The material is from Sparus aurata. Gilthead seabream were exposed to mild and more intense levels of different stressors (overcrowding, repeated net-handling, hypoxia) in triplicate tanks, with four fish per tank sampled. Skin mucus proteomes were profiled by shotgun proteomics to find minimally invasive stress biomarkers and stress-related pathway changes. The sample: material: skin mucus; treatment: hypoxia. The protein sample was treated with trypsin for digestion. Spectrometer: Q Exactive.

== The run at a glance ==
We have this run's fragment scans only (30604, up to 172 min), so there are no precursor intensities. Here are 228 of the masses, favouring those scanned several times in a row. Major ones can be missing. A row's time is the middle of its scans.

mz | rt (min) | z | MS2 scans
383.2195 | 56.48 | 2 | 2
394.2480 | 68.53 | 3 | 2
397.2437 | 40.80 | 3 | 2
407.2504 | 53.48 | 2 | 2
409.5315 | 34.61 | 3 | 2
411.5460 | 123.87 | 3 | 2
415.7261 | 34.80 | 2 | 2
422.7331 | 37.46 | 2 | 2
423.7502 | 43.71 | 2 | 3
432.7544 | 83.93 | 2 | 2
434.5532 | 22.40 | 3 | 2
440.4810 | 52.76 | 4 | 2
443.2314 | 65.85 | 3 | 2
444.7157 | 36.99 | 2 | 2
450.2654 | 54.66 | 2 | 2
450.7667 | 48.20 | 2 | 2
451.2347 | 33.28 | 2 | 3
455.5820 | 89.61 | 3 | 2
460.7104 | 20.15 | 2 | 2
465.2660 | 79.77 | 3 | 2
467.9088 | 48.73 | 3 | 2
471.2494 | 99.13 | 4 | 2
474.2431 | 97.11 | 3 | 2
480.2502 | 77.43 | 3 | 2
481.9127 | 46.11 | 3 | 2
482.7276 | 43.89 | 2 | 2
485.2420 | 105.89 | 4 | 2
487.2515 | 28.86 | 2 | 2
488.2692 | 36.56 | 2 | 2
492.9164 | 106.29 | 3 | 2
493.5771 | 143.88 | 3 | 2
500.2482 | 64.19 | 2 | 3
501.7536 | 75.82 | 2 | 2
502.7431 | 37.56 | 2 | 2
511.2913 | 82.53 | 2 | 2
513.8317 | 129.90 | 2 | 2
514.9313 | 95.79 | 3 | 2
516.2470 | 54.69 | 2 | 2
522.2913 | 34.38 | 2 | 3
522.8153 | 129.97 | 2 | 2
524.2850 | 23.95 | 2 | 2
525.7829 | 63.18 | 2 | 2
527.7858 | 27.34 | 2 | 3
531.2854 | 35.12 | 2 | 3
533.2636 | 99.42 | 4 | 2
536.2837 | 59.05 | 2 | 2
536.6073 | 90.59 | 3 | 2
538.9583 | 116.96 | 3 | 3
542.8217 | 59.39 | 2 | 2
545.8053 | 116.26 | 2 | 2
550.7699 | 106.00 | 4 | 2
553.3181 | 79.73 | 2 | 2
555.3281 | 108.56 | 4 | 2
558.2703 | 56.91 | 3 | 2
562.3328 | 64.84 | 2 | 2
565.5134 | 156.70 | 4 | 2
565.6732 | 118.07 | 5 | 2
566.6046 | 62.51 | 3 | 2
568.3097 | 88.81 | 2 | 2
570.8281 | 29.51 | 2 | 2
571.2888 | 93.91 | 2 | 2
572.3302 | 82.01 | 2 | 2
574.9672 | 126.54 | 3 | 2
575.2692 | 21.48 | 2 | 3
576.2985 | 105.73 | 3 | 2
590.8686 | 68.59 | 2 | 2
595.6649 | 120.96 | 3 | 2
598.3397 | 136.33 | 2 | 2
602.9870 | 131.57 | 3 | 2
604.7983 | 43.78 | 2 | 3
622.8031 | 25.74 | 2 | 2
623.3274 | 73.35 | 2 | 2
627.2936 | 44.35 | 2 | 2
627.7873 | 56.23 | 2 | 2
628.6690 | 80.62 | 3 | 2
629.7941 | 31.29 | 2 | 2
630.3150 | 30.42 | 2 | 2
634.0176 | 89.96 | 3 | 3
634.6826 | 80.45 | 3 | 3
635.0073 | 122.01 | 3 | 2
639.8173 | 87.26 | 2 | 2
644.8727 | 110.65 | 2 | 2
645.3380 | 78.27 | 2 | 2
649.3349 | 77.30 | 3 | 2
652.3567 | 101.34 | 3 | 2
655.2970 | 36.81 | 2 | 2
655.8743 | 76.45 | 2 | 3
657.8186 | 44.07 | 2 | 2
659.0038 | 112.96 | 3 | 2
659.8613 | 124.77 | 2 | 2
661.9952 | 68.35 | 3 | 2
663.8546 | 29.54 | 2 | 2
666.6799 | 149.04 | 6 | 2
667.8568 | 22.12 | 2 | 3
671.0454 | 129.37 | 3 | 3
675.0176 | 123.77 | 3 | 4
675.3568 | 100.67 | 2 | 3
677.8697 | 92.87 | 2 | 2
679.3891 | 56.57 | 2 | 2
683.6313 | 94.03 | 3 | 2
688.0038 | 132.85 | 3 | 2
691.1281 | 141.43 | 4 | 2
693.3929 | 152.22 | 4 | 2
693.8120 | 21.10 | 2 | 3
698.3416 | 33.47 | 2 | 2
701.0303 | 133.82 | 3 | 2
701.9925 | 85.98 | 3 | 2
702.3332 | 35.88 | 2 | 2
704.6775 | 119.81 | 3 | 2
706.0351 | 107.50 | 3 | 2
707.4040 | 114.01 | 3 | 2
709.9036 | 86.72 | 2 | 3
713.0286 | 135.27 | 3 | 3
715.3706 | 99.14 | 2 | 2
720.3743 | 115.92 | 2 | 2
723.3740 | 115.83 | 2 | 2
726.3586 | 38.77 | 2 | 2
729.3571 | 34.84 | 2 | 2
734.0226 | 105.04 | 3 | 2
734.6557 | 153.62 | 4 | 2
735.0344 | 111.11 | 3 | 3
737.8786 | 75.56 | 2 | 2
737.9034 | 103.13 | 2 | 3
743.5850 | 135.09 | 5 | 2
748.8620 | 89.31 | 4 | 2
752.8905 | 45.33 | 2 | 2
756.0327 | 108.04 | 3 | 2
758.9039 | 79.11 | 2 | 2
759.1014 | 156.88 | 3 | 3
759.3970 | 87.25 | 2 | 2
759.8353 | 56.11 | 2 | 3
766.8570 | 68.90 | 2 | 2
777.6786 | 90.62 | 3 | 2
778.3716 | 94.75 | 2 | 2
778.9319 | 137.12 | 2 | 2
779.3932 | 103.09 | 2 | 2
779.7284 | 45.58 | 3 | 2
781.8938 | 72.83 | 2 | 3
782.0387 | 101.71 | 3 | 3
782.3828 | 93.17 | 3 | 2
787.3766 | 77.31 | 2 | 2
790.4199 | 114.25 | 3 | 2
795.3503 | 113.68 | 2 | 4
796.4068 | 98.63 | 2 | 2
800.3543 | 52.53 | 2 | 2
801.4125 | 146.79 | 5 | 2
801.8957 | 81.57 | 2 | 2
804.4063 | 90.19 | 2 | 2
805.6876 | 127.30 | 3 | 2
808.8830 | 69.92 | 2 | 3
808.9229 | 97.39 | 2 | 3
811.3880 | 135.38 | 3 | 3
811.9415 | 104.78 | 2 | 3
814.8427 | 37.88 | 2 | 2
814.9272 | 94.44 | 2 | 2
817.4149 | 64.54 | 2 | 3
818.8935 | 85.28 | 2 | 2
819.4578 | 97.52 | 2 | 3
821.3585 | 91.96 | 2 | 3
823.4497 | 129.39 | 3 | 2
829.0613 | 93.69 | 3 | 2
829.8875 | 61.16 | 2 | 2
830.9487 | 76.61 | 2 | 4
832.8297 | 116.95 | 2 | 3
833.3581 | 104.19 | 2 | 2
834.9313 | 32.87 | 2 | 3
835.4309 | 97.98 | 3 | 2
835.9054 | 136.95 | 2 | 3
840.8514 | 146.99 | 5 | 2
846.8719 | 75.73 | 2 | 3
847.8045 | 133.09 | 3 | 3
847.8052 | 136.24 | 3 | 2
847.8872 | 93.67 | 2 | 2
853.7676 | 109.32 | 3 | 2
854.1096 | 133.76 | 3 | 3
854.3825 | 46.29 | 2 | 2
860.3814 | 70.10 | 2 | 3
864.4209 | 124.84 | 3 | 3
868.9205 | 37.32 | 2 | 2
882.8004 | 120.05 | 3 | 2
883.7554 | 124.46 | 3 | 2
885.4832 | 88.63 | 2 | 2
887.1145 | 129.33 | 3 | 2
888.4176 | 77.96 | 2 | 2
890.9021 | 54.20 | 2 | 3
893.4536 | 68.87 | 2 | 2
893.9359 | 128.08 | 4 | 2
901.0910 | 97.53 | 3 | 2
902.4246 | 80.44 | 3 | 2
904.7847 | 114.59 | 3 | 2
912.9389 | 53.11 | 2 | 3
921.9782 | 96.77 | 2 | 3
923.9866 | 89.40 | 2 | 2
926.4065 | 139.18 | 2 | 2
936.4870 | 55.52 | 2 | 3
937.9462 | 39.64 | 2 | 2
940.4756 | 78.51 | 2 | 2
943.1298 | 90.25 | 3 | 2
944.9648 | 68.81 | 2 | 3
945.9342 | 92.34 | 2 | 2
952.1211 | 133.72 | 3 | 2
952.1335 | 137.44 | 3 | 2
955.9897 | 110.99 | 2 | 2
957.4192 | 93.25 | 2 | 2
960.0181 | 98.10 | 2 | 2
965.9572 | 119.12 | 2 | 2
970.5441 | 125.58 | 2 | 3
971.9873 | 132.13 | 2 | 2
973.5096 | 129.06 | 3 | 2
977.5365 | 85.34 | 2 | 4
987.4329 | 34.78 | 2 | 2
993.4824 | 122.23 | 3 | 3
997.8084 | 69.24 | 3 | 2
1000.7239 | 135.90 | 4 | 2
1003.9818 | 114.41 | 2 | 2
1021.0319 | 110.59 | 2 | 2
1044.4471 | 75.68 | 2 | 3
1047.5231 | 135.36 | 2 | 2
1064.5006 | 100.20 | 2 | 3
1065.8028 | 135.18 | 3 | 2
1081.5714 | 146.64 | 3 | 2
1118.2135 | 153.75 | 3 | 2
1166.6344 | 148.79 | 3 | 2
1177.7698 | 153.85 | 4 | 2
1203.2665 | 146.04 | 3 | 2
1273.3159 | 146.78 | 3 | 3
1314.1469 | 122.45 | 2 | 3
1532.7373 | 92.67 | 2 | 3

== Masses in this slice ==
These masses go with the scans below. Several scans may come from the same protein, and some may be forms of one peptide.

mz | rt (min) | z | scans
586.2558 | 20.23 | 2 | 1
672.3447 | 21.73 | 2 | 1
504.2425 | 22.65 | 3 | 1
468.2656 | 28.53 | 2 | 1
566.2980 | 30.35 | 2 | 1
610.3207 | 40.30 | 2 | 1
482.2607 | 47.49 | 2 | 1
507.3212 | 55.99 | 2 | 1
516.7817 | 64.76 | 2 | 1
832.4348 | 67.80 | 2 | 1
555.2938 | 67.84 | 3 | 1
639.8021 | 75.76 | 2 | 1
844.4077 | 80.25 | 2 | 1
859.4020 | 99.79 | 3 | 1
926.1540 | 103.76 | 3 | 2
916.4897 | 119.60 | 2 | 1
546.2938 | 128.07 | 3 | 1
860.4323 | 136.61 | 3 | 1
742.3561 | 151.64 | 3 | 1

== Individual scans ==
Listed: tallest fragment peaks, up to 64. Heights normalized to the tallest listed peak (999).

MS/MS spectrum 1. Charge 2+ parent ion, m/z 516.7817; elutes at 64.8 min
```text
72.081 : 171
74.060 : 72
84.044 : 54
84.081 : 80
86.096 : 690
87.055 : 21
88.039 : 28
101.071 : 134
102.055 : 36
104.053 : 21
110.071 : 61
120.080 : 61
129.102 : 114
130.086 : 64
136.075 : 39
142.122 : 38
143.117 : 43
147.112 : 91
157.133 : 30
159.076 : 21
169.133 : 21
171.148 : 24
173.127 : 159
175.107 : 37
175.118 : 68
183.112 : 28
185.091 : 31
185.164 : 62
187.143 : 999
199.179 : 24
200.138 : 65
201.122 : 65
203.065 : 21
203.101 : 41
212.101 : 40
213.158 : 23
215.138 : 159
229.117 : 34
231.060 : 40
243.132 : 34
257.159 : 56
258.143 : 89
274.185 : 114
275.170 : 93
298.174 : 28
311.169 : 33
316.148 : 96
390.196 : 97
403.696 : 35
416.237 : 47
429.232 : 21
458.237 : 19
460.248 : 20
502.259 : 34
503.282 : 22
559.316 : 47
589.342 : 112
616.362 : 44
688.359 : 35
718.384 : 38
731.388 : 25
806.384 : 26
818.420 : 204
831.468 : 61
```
Peak labels: y1+ +K at 147.112 | y2+ +Q at 275.170 | y3+ +D at 390.196 | y4+ +I at 503.282 | y5+ +L at 616.362 | y6+ +D at 731.388 | y7+ +S at 818.420 | b2+ +TI at 215.138 | y1-H2O+ at 129.102 | y1-NH3+ at 130.086 | y2-H2O+ at 257.159 | y2-NH3+ at 258.143 | a1+ at 74.060 | a2+ at 187.143 | internal IS-CO at 173.127 | internal IS-H2O at 183.112 | internal IS at 201.122 | internal SD at 203.065 | internal DL at 229.117 | internal ISD at 316.148 | internal ISDL at 429.232 | immonium Q-NH3 at 84.044 | immonium K-NH3 at 84.081 | immonium L/I at 86.096 | immonium D at 88.039 | immonium Q at 101.071
Top candidate: TISDLIDQK (near certain)

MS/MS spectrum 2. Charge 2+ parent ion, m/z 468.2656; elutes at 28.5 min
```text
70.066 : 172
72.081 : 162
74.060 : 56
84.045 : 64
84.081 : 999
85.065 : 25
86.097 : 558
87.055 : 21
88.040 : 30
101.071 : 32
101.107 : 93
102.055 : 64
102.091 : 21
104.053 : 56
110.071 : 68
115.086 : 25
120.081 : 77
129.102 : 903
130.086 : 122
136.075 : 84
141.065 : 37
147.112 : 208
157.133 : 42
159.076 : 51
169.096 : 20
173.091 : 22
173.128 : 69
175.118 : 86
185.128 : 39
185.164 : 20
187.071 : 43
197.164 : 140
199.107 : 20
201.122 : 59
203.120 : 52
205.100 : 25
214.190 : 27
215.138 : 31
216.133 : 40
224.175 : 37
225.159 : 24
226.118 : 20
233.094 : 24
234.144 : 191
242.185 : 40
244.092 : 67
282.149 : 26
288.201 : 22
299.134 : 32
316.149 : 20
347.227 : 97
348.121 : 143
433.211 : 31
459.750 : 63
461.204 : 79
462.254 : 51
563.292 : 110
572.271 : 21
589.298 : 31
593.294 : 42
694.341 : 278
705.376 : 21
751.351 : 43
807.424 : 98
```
Peak labels: y1+ +K at 147.112 | y2+ +S at 234.144 | y3+ +I at 347.227 | y4+ +D at 462.254 | y5+ +M at 593.294 | y6+ +T at 694.341 | y7+ +I at 807.424 | b2+ +KI at 242.185 | b5+ +TMD at 589.298 | y1-H2O+ at 129.102 | y1-NH3+ at 130.086 | y2-H2O+ at 216.133 | b2-H2O+ at 224.175 | b2-NH3+ at 225.159 | b5-NH3+ at 572.271 | a1+ at 101.107 | a2+ at 214.190 | parent-NH3++ at 459.750 | internal DIS at 316.149 | internal TMD at 348.121 | internal ITMD at 461.204 | immonium T at 74.060 | immonium K-NH3 at 84.081 | immonium L/I at 86.097 | immonium D at 88.040 | immonium M at 104.053
Top candidate: KITMDISK (near certain)

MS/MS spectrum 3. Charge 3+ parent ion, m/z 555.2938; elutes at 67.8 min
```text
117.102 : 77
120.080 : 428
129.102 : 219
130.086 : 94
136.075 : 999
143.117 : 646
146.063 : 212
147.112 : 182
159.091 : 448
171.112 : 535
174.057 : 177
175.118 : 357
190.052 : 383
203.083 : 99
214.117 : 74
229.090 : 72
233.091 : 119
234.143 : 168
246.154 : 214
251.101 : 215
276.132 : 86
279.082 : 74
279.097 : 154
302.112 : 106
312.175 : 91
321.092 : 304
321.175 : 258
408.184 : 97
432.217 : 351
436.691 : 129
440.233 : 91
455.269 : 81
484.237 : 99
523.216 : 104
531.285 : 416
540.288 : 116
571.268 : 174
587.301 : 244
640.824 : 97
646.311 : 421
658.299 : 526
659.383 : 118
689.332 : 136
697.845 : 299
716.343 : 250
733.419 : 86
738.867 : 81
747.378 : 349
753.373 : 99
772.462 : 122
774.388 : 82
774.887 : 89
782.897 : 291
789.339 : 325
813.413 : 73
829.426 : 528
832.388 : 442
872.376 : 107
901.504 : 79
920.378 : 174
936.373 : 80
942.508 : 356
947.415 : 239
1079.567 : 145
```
Peak labels: y1+ +R at 175.118 | y2+ +H at 312.175 | y3+ +Q at 440.233 | y4+ +F at 587.301 | y5+ +E at 716.343 | y6+ +L at 829.426 | y7+ +L at 942.508 | y8+ +H at 1079.567 | y8++ at 540.288 | y10++ +NS at 640.824 | y11++ +N at 697.845 | y12++ +V at 747.378 | y13++ +A at 782.897 | b2+ +VA at 171.112 | y8-H2O++ at 531.285 | y11-NH3++ at 689.332 | y12-NH3++ at 738.867 | y13-NH3++ at 774.388 | a2+ at 143.117 | immonium F at 120.080 | y13-NH3++ iso1 at 774.887
Top candidate: VAVNNSHLLEFQHR (near certain)
Likely interfering peptide: YDWDVGEAR/2 at m/z 555.75, with y2+ at 246.154 | b2+ at 279.097 | y4+ at 432.217 | y6+ at 646.311 | y7+ at 832.388 | b8+ at 936.373 | y8+ at 947.415

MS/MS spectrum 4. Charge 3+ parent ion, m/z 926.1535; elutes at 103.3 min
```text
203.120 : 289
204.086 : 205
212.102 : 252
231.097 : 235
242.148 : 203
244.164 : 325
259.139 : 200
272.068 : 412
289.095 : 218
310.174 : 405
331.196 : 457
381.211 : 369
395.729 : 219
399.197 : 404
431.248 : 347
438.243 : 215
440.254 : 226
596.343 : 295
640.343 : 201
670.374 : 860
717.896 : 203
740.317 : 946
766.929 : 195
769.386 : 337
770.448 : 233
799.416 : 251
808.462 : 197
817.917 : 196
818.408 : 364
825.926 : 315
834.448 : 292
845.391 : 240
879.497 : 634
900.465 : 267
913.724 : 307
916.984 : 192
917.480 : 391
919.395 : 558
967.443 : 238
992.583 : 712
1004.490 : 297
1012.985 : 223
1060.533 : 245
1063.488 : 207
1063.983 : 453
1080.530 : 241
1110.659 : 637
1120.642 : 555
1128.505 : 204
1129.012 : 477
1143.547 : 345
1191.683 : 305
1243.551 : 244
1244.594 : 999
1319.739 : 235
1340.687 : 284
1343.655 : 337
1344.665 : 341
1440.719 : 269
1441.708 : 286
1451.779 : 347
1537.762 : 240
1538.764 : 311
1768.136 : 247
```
Peak labels: y2+ +PK at 244.164 | y3+ +S at 331.196 | y6+ +PEL at 670.374 | y7+ +E at 799.416 | y8+ +T at 900.465 | y10+ +DQ at 1143.547 | y11+ +T at 1244.594 | y12+ +V at 1343.655 | b4+ at 438.243 | b8+ at 808.462 | b9+ +A at 879.497 | b9++ at 440.254 | b10+ +I at 992.583 | b11+ +Q at 1120.642 | b12+ +A at 1191.683 | b12++ at 596.343 | b13+ +Q at 1319.739 | b15++ +NV at 766.929 | b8-H2O++ at 395.729 | b9-H2O++ at 431.248 | y12+ iso1 at 1344.665
Top candidate: RPPSGLVTAIQAQNVTDQTEPELSPK (near certain)

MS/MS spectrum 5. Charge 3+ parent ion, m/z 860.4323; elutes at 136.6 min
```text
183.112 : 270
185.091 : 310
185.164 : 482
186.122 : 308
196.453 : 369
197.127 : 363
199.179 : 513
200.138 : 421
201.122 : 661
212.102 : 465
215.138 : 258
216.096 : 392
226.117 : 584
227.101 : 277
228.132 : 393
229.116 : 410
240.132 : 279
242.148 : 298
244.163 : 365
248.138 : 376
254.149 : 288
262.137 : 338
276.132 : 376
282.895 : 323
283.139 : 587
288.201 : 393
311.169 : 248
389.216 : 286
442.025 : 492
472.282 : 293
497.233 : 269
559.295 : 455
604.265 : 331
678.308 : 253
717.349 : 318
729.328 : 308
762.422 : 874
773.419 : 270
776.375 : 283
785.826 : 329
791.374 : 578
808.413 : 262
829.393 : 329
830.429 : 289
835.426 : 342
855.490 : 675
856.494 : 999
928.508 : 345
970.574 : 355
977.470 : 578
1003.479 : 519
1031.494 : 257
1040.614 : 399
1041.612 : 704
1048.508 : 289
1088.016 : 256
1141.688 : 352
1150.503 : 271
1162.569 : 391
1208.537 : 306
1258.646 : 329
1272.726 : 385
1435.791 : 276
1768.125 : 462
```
Peak labels: y2+ +DK at 262.137 | y7+ at 791.374 | y9+ +SV at 977.470 | y10+ +A at 1048.508 | y11+ +C[Carbamidomethyl] at 1208.537 | b7+ at 762.422 | b12+ at 1258.646 | a2+ at 185.164
Top candidate: IVNGHIQPNLGDLC[Carbamidomethyl]ASVAETLDDK (very likely)

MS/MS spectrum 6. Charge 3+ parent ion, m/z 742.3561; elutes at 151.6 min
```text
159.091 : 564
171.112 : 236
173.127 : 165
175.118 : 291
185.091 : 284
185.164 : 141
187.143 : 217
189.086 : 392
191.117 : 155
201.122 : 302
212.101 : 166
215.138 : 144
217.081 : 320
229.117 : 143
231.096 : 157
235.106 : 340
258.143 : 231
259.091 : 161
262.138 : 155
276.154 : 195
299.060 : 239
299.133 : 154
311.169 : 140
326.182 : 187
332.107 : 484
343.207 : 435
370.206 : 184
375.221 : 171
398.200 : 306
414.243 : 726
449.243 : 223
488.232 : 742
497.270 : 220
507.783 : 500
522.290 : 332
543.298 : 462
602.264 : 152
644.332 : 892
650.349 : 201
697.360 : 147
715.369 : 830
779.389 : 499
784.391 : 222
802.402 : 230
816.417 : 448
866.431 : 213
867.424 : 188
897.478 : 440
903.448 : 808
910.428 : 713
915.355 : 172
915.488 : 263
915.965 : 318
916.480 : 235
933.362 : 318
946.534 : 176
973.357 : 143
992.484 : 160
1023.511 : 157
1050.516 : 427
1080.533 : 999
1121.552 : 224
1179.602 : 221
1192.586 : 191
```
Peak labels: y2+ +EK at 276.154 | y3+ +V at 375.221 | y4+ +F at 522.290 | y5+ +Q at 650.349 | y6+ +E at 779.389 | y7+ +M at 910.428 | y8+ +L at 1023.511 | y9+ +G at 1080.533 | y10+ +V at 1179.602 | b2+ +SE at 217.081 | b3+ +D at 332.107 | b8+ at 933.362 | y2-H2O+ at 258.143 | b8-H2O+ at 915.355 | a2+ at 189.086
Top candidate: SEDITEEELVGLMEQFVEK (near certain)

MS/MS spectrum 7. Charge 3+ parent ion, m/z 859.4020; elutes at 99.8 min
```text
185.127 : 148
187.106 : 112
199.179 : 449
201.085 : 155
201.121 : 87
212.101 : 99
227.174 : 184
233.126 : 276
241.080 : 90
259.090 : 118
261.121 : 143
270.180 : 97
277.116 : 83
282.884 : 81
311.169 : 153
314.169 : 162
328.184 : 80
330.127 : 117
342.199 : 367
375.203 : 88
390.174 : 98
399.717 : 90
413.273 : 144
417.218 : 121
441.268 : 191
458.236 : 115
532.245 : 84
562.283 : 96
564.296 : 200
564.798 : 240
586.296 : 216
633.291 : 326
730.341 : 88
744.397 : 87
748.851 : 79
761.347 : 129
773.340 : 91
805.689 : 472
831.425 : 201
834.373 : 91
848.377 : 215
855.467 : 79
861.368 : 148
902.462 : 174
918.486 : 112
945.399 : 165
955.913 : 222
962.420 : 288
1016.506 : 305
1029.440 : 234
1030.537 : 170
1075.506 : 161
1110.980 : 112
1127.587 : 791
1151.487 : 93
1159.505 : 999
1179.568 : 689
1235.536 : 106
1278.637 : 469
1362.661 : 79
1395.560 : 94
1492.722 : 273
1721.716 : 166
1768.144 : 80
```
Peak labels: y3+ +NQR at 417.218 | y4+ +D at 532.245 | y5+ +T at 633.291 | y6+ +Q at 761.347 | y7+ +S at 848.377 | y8+ +N at 962.420 | y9+ +L at 1075.506 | y10+ +C[Carbamidomethyl] at 1235.536 | y11+ +C[Carbamidomethyl] at 1395.560 | y14+ +PTQ at 1721.716 | y14++ at 861.368 | b3+ +GIV at 270.180 | b8+ at 855.467 | y8-NH3+ at 945.399
Top candidate: GIVPVNFQPTQC[Carbamidomethyl]C[Carbamidomethyl]LNSQTDNQR (near certain)

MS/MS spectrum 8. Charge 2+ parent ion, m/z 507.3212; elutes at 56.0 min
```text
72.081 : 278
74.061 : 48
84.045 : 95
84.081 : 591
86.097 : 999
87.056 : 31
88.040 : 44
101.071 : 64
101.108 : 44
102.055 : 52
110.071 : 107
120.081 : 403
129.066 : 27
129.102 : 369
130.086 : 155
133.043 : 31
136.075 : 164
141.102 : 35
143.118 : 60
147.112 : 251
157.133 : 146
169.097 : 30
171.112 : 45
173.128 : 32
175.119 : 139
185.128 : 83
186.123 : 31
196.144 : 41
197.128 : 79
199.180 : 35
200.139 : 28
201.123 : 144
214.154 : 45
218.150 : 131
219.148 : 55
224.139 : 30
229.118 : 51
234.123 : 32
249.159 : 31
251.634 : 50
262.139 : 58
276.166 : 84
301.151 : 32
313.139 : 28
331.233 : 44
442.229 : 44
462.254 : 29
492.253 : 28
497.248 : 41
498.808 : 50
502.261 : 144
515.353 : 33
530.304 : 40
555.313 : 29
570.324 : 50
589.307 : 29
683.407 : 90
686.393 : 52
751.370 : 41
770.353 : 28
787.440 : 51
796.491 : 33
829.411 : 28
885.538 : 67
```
Peak labels: y1+ +K at 147.112 | y2+ +A at 218.150 | y3+ +L at 331.233 | y5+ +AI at 515.353 | y9+ at 885.538 | b2+ +KG at 186.123 | b3+ +D at 301.151 | b6+ +VVA at 570.324 | b7+ +I at 683.407 | b8+ +L at 796.491 | y1-H2O+ at 129.102 | y1-NH3+ at 130.086 | y2-H2O+ at 200.139 | y2-NH3+ at 201.123 | b2-NH3+ at 169.097 | a1+ at 101.108 | parent-NH3++ at 498.808 | immonium V at 72.081 | immonium K-NH3 at 84.081 | immonium L/I at 86.097 | immonium D at 88.040
Top candidate: KGDVVAILAK (near certain)

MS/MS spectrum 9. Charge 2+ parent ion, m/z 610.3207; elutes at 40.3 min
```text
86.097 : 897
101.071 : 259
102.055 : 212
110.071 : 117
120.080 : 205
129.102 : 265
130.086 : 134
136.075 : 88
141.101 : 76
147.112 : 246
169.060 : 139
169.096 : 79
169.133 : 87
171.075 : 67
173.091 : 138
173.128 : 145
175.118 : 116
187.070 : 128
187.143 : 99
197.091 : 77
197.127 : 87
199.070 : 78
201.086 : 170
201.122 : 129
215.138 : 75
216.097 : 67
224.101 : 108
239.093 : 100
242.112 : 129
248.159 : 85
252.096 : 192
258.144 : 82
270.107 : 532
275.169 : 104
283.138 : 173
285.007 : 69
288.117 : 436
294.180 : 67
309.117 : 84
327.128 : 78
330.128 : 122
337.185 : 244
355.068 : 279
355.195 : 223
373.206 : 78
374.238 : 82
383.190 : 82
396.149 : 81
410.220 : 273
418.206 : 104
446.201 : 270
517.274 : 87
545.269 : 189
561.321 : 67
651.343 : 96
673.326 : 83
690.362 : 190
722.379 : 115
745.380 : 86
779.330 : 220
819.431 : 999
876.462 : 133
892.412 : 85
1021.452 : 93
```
Peak labels: y1+ +K at 147.112 | y2+ +Q at 275.169 | y3+ +V at 374.238 | y5+ +NY at 651.343 | y6+ +A at 722.379 | y7+ +P at 819.431 | y7++ at 410.220 | b2+ +EG at 187.070 | b3+ +T at 288.117 | y1-H2O+ at 129.102 | y1-NH3+ at 130.086 | y2-NH3+ at 258.144 | b2-H2O+ at 169.060 | b3-H2O+ at 270.107 | b4-H2O+ at 383.190 | a1+ at 102.055 | internal PA-CO at 141.101 | internal PA at 169.096 | internal TI-CO at 187.143 | internal TI-H2O at 197.127 | internal TI at 215.138 | internal PAN at 283.138 | internal PANY at 446.201 | internal PANYV at 545.269 | internal PANYVQ at 673.326 | immonium L/I at 86.097 | immonium Q at 101.071 | immonium Y at 136.075
Top candidate: EGTIPANYVQK (near certain)

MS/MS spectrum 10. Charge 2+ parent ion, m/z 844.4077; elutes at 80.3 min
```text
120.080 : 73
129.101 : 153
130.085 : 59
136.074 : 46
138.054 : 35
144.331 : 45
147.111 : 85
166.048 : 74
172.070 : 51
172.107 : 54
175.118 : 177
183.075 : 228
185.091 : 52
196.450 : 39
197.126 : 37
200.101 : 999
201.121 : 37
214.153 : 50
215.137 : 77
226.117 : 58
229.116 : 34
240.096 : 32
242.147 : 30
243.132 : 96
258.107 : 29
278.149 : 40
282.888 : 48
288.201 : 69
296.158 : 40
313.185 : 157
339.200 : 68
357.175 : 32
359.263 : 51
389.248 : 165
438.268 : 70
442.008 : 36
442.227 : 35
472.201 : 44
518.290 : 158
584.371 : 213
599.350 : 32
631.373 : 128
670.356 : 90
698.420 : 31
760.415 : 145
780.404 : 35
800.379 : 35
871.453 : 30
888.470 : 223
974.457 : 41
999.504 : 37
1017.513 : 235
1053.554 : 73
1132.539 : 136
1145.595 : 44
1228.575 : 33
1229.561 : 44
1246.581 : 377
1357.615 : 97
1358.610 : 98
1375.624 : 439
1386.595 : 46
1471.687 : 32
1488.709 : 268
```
Peak labels: nothing assigned
Top candidate: unidentified

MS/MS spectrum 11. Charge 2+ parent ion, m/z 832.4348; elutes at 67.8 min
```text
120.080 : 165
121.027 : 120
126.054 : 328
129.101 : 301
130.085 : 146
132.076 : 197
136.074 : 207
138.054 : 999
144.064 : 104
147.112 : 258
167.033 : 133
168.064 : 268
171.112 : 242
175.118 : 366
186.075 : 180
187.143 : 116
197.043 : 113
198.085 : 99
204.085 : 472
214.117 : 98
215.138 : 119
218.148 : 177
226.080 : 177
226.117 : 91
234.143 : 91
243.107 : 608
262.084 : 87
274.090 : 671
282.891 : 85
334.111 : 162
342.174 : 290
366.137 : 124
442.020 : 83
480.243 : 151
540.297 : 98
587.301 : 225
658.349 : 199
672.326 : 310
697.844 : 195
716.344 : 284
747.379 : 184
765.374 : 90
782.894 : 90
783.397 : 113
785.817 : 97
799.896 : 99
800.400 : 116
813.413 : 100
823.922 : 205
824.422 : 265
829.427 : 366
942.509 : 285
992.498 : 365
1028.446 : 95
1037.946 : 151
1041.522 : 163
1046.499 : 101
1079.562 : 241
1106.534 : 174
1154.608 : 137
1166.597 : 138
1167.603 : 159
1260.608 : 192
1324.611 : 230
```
Same neutral mass as scan 3, at another charge and at about the same time. Shared peaks include that scan's y4+, y5+, y6+, y7+, y8+, y11++, y12++ and y13++.
Peak labels: y1+ +R at 175.118 | y4+ +FQH at 587.301 | y5+ +E at 716.344 | y6+ +L at 829.427 | y7+ +L at 942.509 | y8+ +H at 1079.562 | y9+ +S at 1166.597 | y11++ +NN at 697.844 | y12++ +V at 747.379 | y13++ +A at 782.894 | b2+ +VA at 171.112 | parent-NH3++ at 823.922 | immonium F at 120.080 | y13++ iso1 at 783.397 | parent-NH3++ iso1 at 824.422 | y9+ iso1 at 1167.603
Top candidate: VAVNNSHLLEFQHR (near certain)

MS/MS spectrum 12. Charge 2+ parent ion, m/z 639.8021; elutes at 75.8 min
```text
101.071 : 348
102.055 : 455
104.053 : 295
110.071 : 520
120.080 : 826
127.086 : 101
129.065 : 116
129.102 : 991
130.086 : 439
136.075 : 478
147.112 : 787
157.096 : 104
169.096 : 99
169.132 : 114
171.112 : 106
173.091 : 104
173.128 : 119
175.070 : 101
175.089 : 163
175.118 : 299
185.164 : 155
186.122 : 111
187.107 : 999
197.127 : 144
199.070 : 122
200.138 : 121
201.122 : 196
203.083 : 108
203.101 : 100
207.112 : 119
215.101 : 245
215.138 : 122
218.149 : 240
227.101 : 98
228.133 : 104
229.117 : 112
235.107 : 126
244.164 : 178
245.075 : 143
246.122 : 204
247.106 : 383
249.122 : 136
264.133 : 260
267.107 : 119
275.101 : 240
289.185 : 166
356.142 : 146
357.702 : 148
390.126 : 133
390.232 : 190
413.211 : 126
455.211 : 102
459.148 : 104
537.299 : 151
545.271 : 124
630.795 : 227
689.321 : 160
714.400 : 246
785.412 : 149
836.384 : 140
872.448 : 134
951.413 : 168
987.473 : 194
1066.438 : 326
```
Peak labels: y1+ +K at 147.112 | y2+ +A at 218.149 | y3+ +A at 289.185 | y4+ +T at 390.232 | y5+ +F at 537.299 | y7+ +FT at 785.412 | y8+ +S at 872.448 | y9+ +D at 987.473 | y1-H2O+ at 129.102 | y1-NH3+ at 130.086 | y2-H2O+ at 200.138 | y2-NH3+ at 201.122 | b2-NH3+ at 275.101 | b3-NH3+ at 390.126 | a1+ at 101.071 | a2+ at 264.133 | parent-H2O++ at 630.795 | immonium F at 120.080 | immonium Y at 136.075
Top candidate: QYDSFTFTAAK (near certain)

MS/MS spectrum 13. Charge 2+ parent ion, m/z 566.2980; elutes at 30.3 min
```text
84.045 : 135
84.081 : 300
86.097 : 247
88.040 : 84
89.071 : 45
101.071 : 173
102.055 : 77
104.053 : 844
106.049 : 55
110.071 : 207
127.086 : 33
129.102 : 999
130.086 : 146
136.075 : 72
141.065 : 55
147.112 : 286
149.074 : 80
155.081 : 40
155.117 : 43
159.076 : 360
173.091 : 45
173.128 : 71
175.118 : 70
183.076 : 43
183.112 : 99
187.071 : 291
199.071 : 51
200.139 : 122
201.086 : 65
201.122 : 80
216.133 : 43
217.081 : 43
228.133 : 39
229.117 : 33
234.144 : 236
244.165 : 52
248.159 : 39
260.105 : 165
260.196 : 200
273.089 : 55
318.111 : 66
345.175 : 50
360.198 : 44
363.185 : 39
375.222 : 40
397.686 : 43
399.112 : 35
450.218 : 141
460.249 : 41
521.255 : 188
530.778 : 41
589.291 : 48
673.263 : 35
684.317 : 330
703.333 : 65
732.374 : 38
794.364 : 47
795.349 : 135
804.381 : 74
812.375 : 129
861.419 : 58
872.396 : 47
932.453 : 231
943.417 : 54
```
Peak labels: y1+ +K at 147.112 | y2+ +L at 260.196 | y3+ +D at 375.222 | y6+ +DEL at 732.374 | y7+ +E at 861.419 | y8+ +A at 932.453 | y9++ +K at 530.778 | b2+ +AK at 200.139 | b8+ at 872.396 | y1-H2O+ at 129.102 | y1-NH3+ at 130.086 | b2-NH3+ at 183.112 | immonium E-H2O at 84.045 | immonium K-NH3 at 84.081 | immonium L/I at 86.097 | immonium D at 88.040 | immonium E at 102.055
Top candidate: AKAEDELDLK (near certain)
Likely interfering peptide: DAMQYASESK/2 at m/z 565.24, with b2+ at 187.071 | y2+ at 234.144 | b3+ at 318.111 | y3+ at 363.185 | y4+ at 450.218 | y5+ at 521.255 | y6+ at 684.317 | y7+ at 812.375 | y8+ at 943.417

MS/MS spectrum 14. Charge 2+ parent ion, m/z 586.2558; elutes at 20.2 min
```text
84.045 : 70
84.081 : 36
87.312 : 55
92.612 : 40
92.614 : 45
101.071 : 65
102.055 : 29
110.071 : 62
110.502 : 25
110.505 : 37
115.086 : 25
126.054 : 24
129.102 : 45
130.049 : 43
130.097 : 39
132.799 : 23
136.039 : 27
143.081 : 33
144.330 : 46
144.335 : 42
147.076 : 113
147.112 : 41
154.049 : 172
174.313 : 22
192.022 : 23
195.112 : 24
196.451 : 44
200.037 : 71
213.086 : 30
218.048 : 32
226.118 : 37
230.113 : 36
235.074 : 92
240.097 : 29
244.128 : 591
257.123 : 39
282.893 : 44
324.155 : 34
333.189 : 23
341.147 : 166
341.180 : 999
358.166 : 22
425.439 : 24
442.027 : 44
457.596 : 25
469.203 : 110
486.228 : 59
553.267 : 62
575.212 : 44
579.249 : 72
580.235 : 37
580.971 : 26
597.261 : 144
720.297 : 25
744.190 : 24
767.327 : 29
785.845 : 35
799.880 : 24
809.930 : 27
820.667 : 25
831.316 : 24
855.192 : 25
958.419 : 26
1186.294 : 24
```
Peak labels: y1+ +Q at 147.076 | y2+ +P at 244.128 | y3+ +P at 341.180 | b2+ +SM[Oxidation] at 235.074 | b5+ +PDQ at 575.212 | y1-NH3+ at 130.049 | y2-H2O+ at 226.118 | y3-NH3+ at 324.155 | b7-CH4SO+ at 767.327 | internal PP at 195.112 | internal PD at 213.086 | internal QQ at 257.123 | internal PDQQ at 469.203 | internal PDQQQ at 597.261 | immonium Q-NH3 at 84.045 | immonium Q at 101.071
Top candidate: SM[Oxidation]PDQQQPPQ (near certain)

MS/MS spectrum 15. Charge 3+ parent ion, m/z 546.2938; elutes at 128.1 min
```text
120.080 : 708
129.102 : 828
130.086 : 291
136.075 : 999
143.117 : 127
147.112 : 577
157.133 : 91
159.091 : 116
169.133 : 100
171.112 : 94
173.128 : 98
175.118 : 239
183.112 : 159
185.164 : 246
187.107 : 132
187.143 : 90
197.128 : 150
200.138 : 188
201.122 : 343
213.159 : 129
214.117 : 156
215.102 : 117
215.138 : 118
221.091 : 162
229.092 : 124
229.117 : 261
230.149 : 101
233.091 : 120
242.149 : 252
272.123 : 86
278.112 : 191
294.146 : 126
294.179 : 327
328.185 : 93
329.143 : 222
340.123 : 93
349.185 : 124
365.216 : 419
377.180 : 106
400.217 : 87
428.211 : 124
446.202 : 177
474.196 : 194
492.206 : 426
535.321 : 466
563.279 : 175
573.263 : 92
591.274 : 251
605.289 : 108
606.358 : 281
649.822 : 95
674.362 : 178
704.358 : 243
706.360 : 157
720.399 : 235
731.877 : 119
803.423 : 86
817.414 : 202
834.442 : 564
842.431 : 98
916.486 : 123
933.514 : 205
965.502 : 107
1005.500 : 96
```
Peak labels: y1+ +K at 147.112 | y2+ +F at 294.179 | y3+ +A at 365.216 | y3++ at 183.112 | y5+ +GI at 535.321 | y6+ +A at 606.358 | y7+ +N at 720.399 | y8+ +N at 834.442 | y9+ +V at 933.514 | b2+ +YG at 221.091 | b3+ +G at 278.112 | b4+ +V at 377.180 | b5+ +D at 492.206 | b6+ +V at 591.274 | b7+ +L at 704.358 | b8+ +V at 803.423 | y1-H2O+ at 129.102 | y1-NH3+ at 130.086 | y8-NH3+ at 817.414 | y9-NH3+ at 916.486 | b5-H2O+ at 474.196 | b6-H2O+ at 573.263 | a4+ at 349.185 | a6+ at 563.279 | internal GI-CO at 143.117 | internal GI at 171.112 | internal VL-CO at 185.164 | internal VD-CO at 187.107 | internal VL at 213.159 | internal VN at 214.117 | internal VD at 215.102 | internal NN at 229.092 | internal AGI at 242.149 | internal GVD at 272.123 | internal DVL at 328.185 | internal GGVD at 329.143 | immonium F at 120.080 | immonium Y at 136.075
Top candidate: YGGVDVLVNNAGIAFK (near certain)

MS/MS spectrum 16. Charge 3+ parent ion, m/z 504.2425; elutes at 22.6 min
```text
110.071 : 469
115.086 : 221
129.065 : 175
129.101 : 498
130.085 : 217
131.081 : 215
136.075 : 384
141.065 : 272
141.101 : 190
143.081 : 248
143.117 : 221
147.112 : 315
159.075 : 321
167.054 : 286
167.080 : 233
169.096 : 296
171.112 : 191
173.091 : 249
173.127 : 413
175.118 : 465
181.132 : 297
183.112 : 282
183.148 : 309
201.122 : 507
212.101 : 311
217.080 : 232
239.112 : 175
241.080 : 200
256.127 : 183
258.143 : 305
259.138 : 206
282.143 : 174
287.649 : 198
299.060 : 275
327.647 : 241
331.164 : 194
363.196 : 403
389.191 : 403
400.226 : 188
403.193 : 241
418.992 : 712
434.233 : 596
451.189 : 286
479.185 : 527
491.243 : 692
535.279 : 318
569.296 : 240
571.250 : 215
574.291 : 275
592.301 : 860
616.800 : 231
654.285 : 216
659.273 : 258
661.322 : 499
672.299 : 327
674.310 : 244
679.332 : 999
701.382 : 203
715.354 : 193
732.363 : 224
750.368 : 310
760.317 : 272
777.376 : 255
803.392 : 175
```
Peak labels: y1+ +R at 175.118 | y3+ +TS at 363.196 | y4+ +A at 434.233 | y5+ +T at 535.279 | y6+ +G at 592.301 | y7+ +S at 679.332 | y8+ +A at 750.368 | y5-H2O++ at 259.138 | y6-H2O+ at 574.291 | y6-H2O++ at 287.649 | y7-H2O+ at 661.322 | y7-H2O++ at 331.164 | y8-H2O+ at 732.363 | y9-H2O+ at 803.392 | b6-H2O+ at 571.250 | b7-H2O+ at 672.299 | internal PAS at 256.127
Top candidate: MPASTTTAASGTATSR (very likely)

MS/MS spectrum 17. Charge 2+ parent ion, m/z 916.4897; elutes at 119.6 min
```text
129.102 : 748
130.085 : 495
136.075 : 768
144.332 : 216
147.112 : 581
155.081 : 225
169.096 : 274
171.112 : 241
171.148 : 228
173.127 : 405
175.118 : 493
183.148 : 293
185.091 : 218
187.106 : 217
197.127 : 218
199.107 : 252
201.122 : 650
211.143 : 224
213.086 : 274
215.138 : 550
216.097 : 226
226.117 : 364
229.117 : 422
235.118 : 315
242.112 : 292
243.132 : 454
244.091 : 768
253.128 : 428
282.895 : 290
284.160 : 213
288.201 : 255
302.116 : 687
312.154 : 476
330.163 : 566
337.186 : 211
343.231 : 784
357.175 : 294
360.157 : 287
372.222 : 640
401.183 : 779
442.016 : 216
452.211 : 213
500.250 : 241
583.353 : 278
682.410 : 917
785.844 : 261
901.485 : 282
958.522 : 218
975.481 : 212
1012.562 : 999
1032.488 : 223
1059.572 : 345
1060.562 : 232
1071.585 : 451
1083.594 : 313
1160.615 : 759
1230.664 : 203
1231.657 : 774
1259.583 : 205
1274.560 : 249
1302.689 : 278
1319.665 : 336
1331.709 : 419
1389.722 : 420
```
Peak labels: y1+ +K at 147.112 | y3+ +PV at 343.231 | y6+ +PLE at 682.410 | y8+ +FE at 958.522 | y9+ +T at 1059.572 | y10+ +T at 1160.615 | y11+ +A at 1231.657 | y12+ +A at 1302.689 | y13+ +S at 1389.722 | b2+ +LE at 243.132 | b3+ +S at 330.163 | y1-H2O+ at 129.102 | y1-NH3+ at 130.085 | b3-H2O+ at 312.154 | a2+ at 215.138
Top candidate: LESLSAATTFEPLEPVK (near certain)

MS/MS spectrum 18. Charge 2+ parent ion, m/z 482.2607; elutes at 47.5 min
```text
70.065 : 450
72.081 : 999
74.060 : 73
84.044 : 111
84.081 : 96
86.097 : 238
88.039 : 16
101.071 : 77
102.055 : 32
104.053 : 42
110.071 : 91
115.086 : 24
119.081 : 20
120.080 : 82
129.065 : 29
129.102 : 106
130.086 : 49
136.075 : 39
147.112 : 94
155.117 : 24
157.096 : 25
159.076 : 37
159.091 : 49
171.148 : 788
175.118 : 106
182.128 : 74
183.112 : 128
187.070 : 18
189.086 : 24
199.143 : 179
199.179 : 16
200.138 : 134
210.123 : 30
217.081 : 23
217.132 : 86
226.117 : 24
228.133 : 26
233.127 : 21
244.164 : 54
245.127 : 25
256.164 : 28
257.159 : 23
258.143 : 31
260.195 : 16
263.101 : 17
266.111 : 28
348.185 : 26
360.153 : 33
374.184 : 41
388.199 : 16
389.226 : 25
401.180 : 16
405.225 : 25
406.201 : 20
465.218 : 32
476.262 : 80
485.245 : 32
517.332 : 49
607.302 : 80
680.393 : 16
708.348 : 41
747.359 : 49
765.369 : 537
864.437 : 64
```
Peak labels: y1+ +R at 175.118 | y3+ +MV at 405.225 | y4+ +A at 476.262 | y5+ +M at 607.302 | y6+ +T at 708.348 | y7+ +G at 765.369 | y8+ +V at 864.437 | b2+ +VV at 199.143 | b3+ +G at 256.164 | y2-NH3+ at 257.159 | y3-NH3+ at 388.199 | y7-H2O+ at 747.359 | y7-H2O++ at 374.184 | a2+ at 171.148 | internal VG-CO at 129.102 | internal VG at 157.096 | internal GT at 159.076 | internal VGT at 258.143 | immonium V at 72.081 | immonium T at 74.060 | immonium M at 104.053
Top candidate: VVGTMAMVR (near certain)

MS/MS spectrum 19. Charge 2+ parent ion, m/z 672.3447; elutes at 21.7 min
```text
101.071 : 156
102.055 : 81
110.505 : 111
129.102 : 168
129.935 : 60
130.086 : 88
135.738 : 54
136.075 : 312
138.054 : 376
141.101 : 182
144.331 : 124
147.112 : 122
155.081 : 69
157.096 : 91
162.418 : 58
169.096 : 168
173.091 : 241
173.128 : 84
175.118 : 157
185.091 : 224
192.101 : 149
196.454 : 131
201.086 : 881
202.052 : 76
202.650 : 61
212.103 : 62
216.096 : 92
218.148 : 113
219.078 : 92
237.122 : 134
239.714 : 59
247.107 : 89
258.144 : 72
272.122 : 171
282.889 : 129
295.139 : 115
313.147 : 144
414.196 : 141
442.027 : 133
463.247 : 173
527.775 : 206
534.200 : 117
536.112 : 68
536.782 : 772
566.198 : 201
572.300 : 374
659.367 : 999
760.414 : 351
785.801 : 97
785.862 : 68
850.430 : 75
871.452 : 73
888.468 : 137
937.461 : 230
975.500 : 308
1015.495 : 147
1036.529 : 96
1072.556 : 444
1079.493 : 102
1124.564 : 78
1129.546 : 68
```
Peak labels: y1+ +K at 147.112 | y2+ +A at 218.148 | y5+ +SSA at 463.247 | y7+ +PV at 659.367 | y8+ +T at 760.414 | y9+ +Q at 888.468 | y10+ +S at 975.500 | y11+ +P at 1072.556 | y11++ at 536.782 | y12++ +A at 572.300 | b2+ +AE at 201.086 | b3+ +A at 272.122 | y1-H2O+ at 129.102 | y1-NH3+ at 130.086 | y9-NH3+ at 871.452 | y11-H2O++ at 527.775 | a2+ at 173.091 | internal AP-CO at 141.101 | internal PS-CO at 157.096 | internal AP at 169.096 | internal PS at 185.091 | internal SQ at 216.096 | internal PSQ-H2O at 295.139 | internal PSQ at 313.147 | internal PSQT at 414.196 | immonium Q at 101.071 | immonium E at 102.055
Top candidate: AEAPSQTPVSSAAK (near certain)

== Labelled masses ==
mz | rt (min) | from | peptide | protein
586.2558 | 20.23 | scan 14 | SM[Oxidation]PDQQQPPQ | RPL30
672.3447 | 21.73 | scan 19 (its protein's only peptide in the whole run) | AEAPSQTPVSSAAK | setd2 (rests on one peptide)
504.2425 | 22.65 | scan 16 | MPASTTTAASGTATSR | EIF3L
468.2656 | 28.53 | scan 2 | KITMDISK | a variant or close relative of Galectin (A0A671TPY3)
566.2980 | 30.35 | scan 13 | AKAEDELDLK | sh3d21
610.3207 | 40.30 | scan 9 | EGTIPANYVQK | CSK
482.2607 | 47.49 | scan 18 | VVGTMAMVR | Zgc:152830 (A0A671U9K6)
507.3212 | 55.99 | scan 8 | KGDVVAILAK | sh3d21
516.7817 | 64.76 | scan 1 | TISDLIDQK | EIF3L
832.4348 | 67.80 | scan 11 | VAVNNSHLLEFQHR | Galectin (A0A671TPY3)
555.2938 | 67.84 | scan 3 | VAVNNSHLLEFQHR | Galectin (A0A671TPY3)
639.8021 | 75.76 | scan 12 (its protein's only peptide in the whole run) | QYDSFTFTAAK | TMED7 (rests on one peptide)
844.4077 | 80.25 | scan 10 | unknown | -
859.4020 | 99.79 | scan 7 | GIVPVNFQPTQC[Carbamidomethyl]C[Carbamidomethyl]LNSQTDNQR | TRAPPC8
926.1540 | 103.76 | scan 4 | RPPSGLVTAIQAQNVTDQTEPELSPK | sh3d21
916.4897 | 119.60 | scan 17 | LESLSAATTFEPLEPVK | NUP93
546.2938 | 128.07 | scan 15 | YGGVDVLVNNAGIAFK | carbonyl reductase (NADPH) (K7P680)
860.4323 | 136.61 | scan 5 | IVNGHIQPNLGDLC[Carbamidomethyl]ASVAETLDDK | NUP93
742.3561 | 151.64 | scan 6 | SEDITEEELVGLMEQFVEK | carbonyl reductase (NADPH) (K7P680)

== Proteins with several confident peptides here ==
- Scans 1 and 16: 2 peptides of Eukaryotic translation initiation factor 3 subunit L (EIF3L, A0A671XI04). These scans cover residues 58-66 and 521-536 of its 536 residues.
- Scans 2, 3 and 11: 2 peptides of Galectin (LOC115597270, A0A671TPY3) or of its close relatives.
- Scans 4, 8 and 13: 3 peptides of SH3 domain containing 21 (sh3d21, A0A671XET6). These scans cover residues 187-206 and 360-385 of its 494 residues.
- Scans 5 and 17: 2 peptides of Nuclear pore complex protein Nup93 (NUP93, A0A671V5B0). These scans cover residues 78-94 and 196-219 of its 820 residues.
- Scans 6 and 15: 2 peptides of carbonyl reductase (NADPH) (K7P680). These scans cover residues 79-94 and 158-176 of its 275 residues.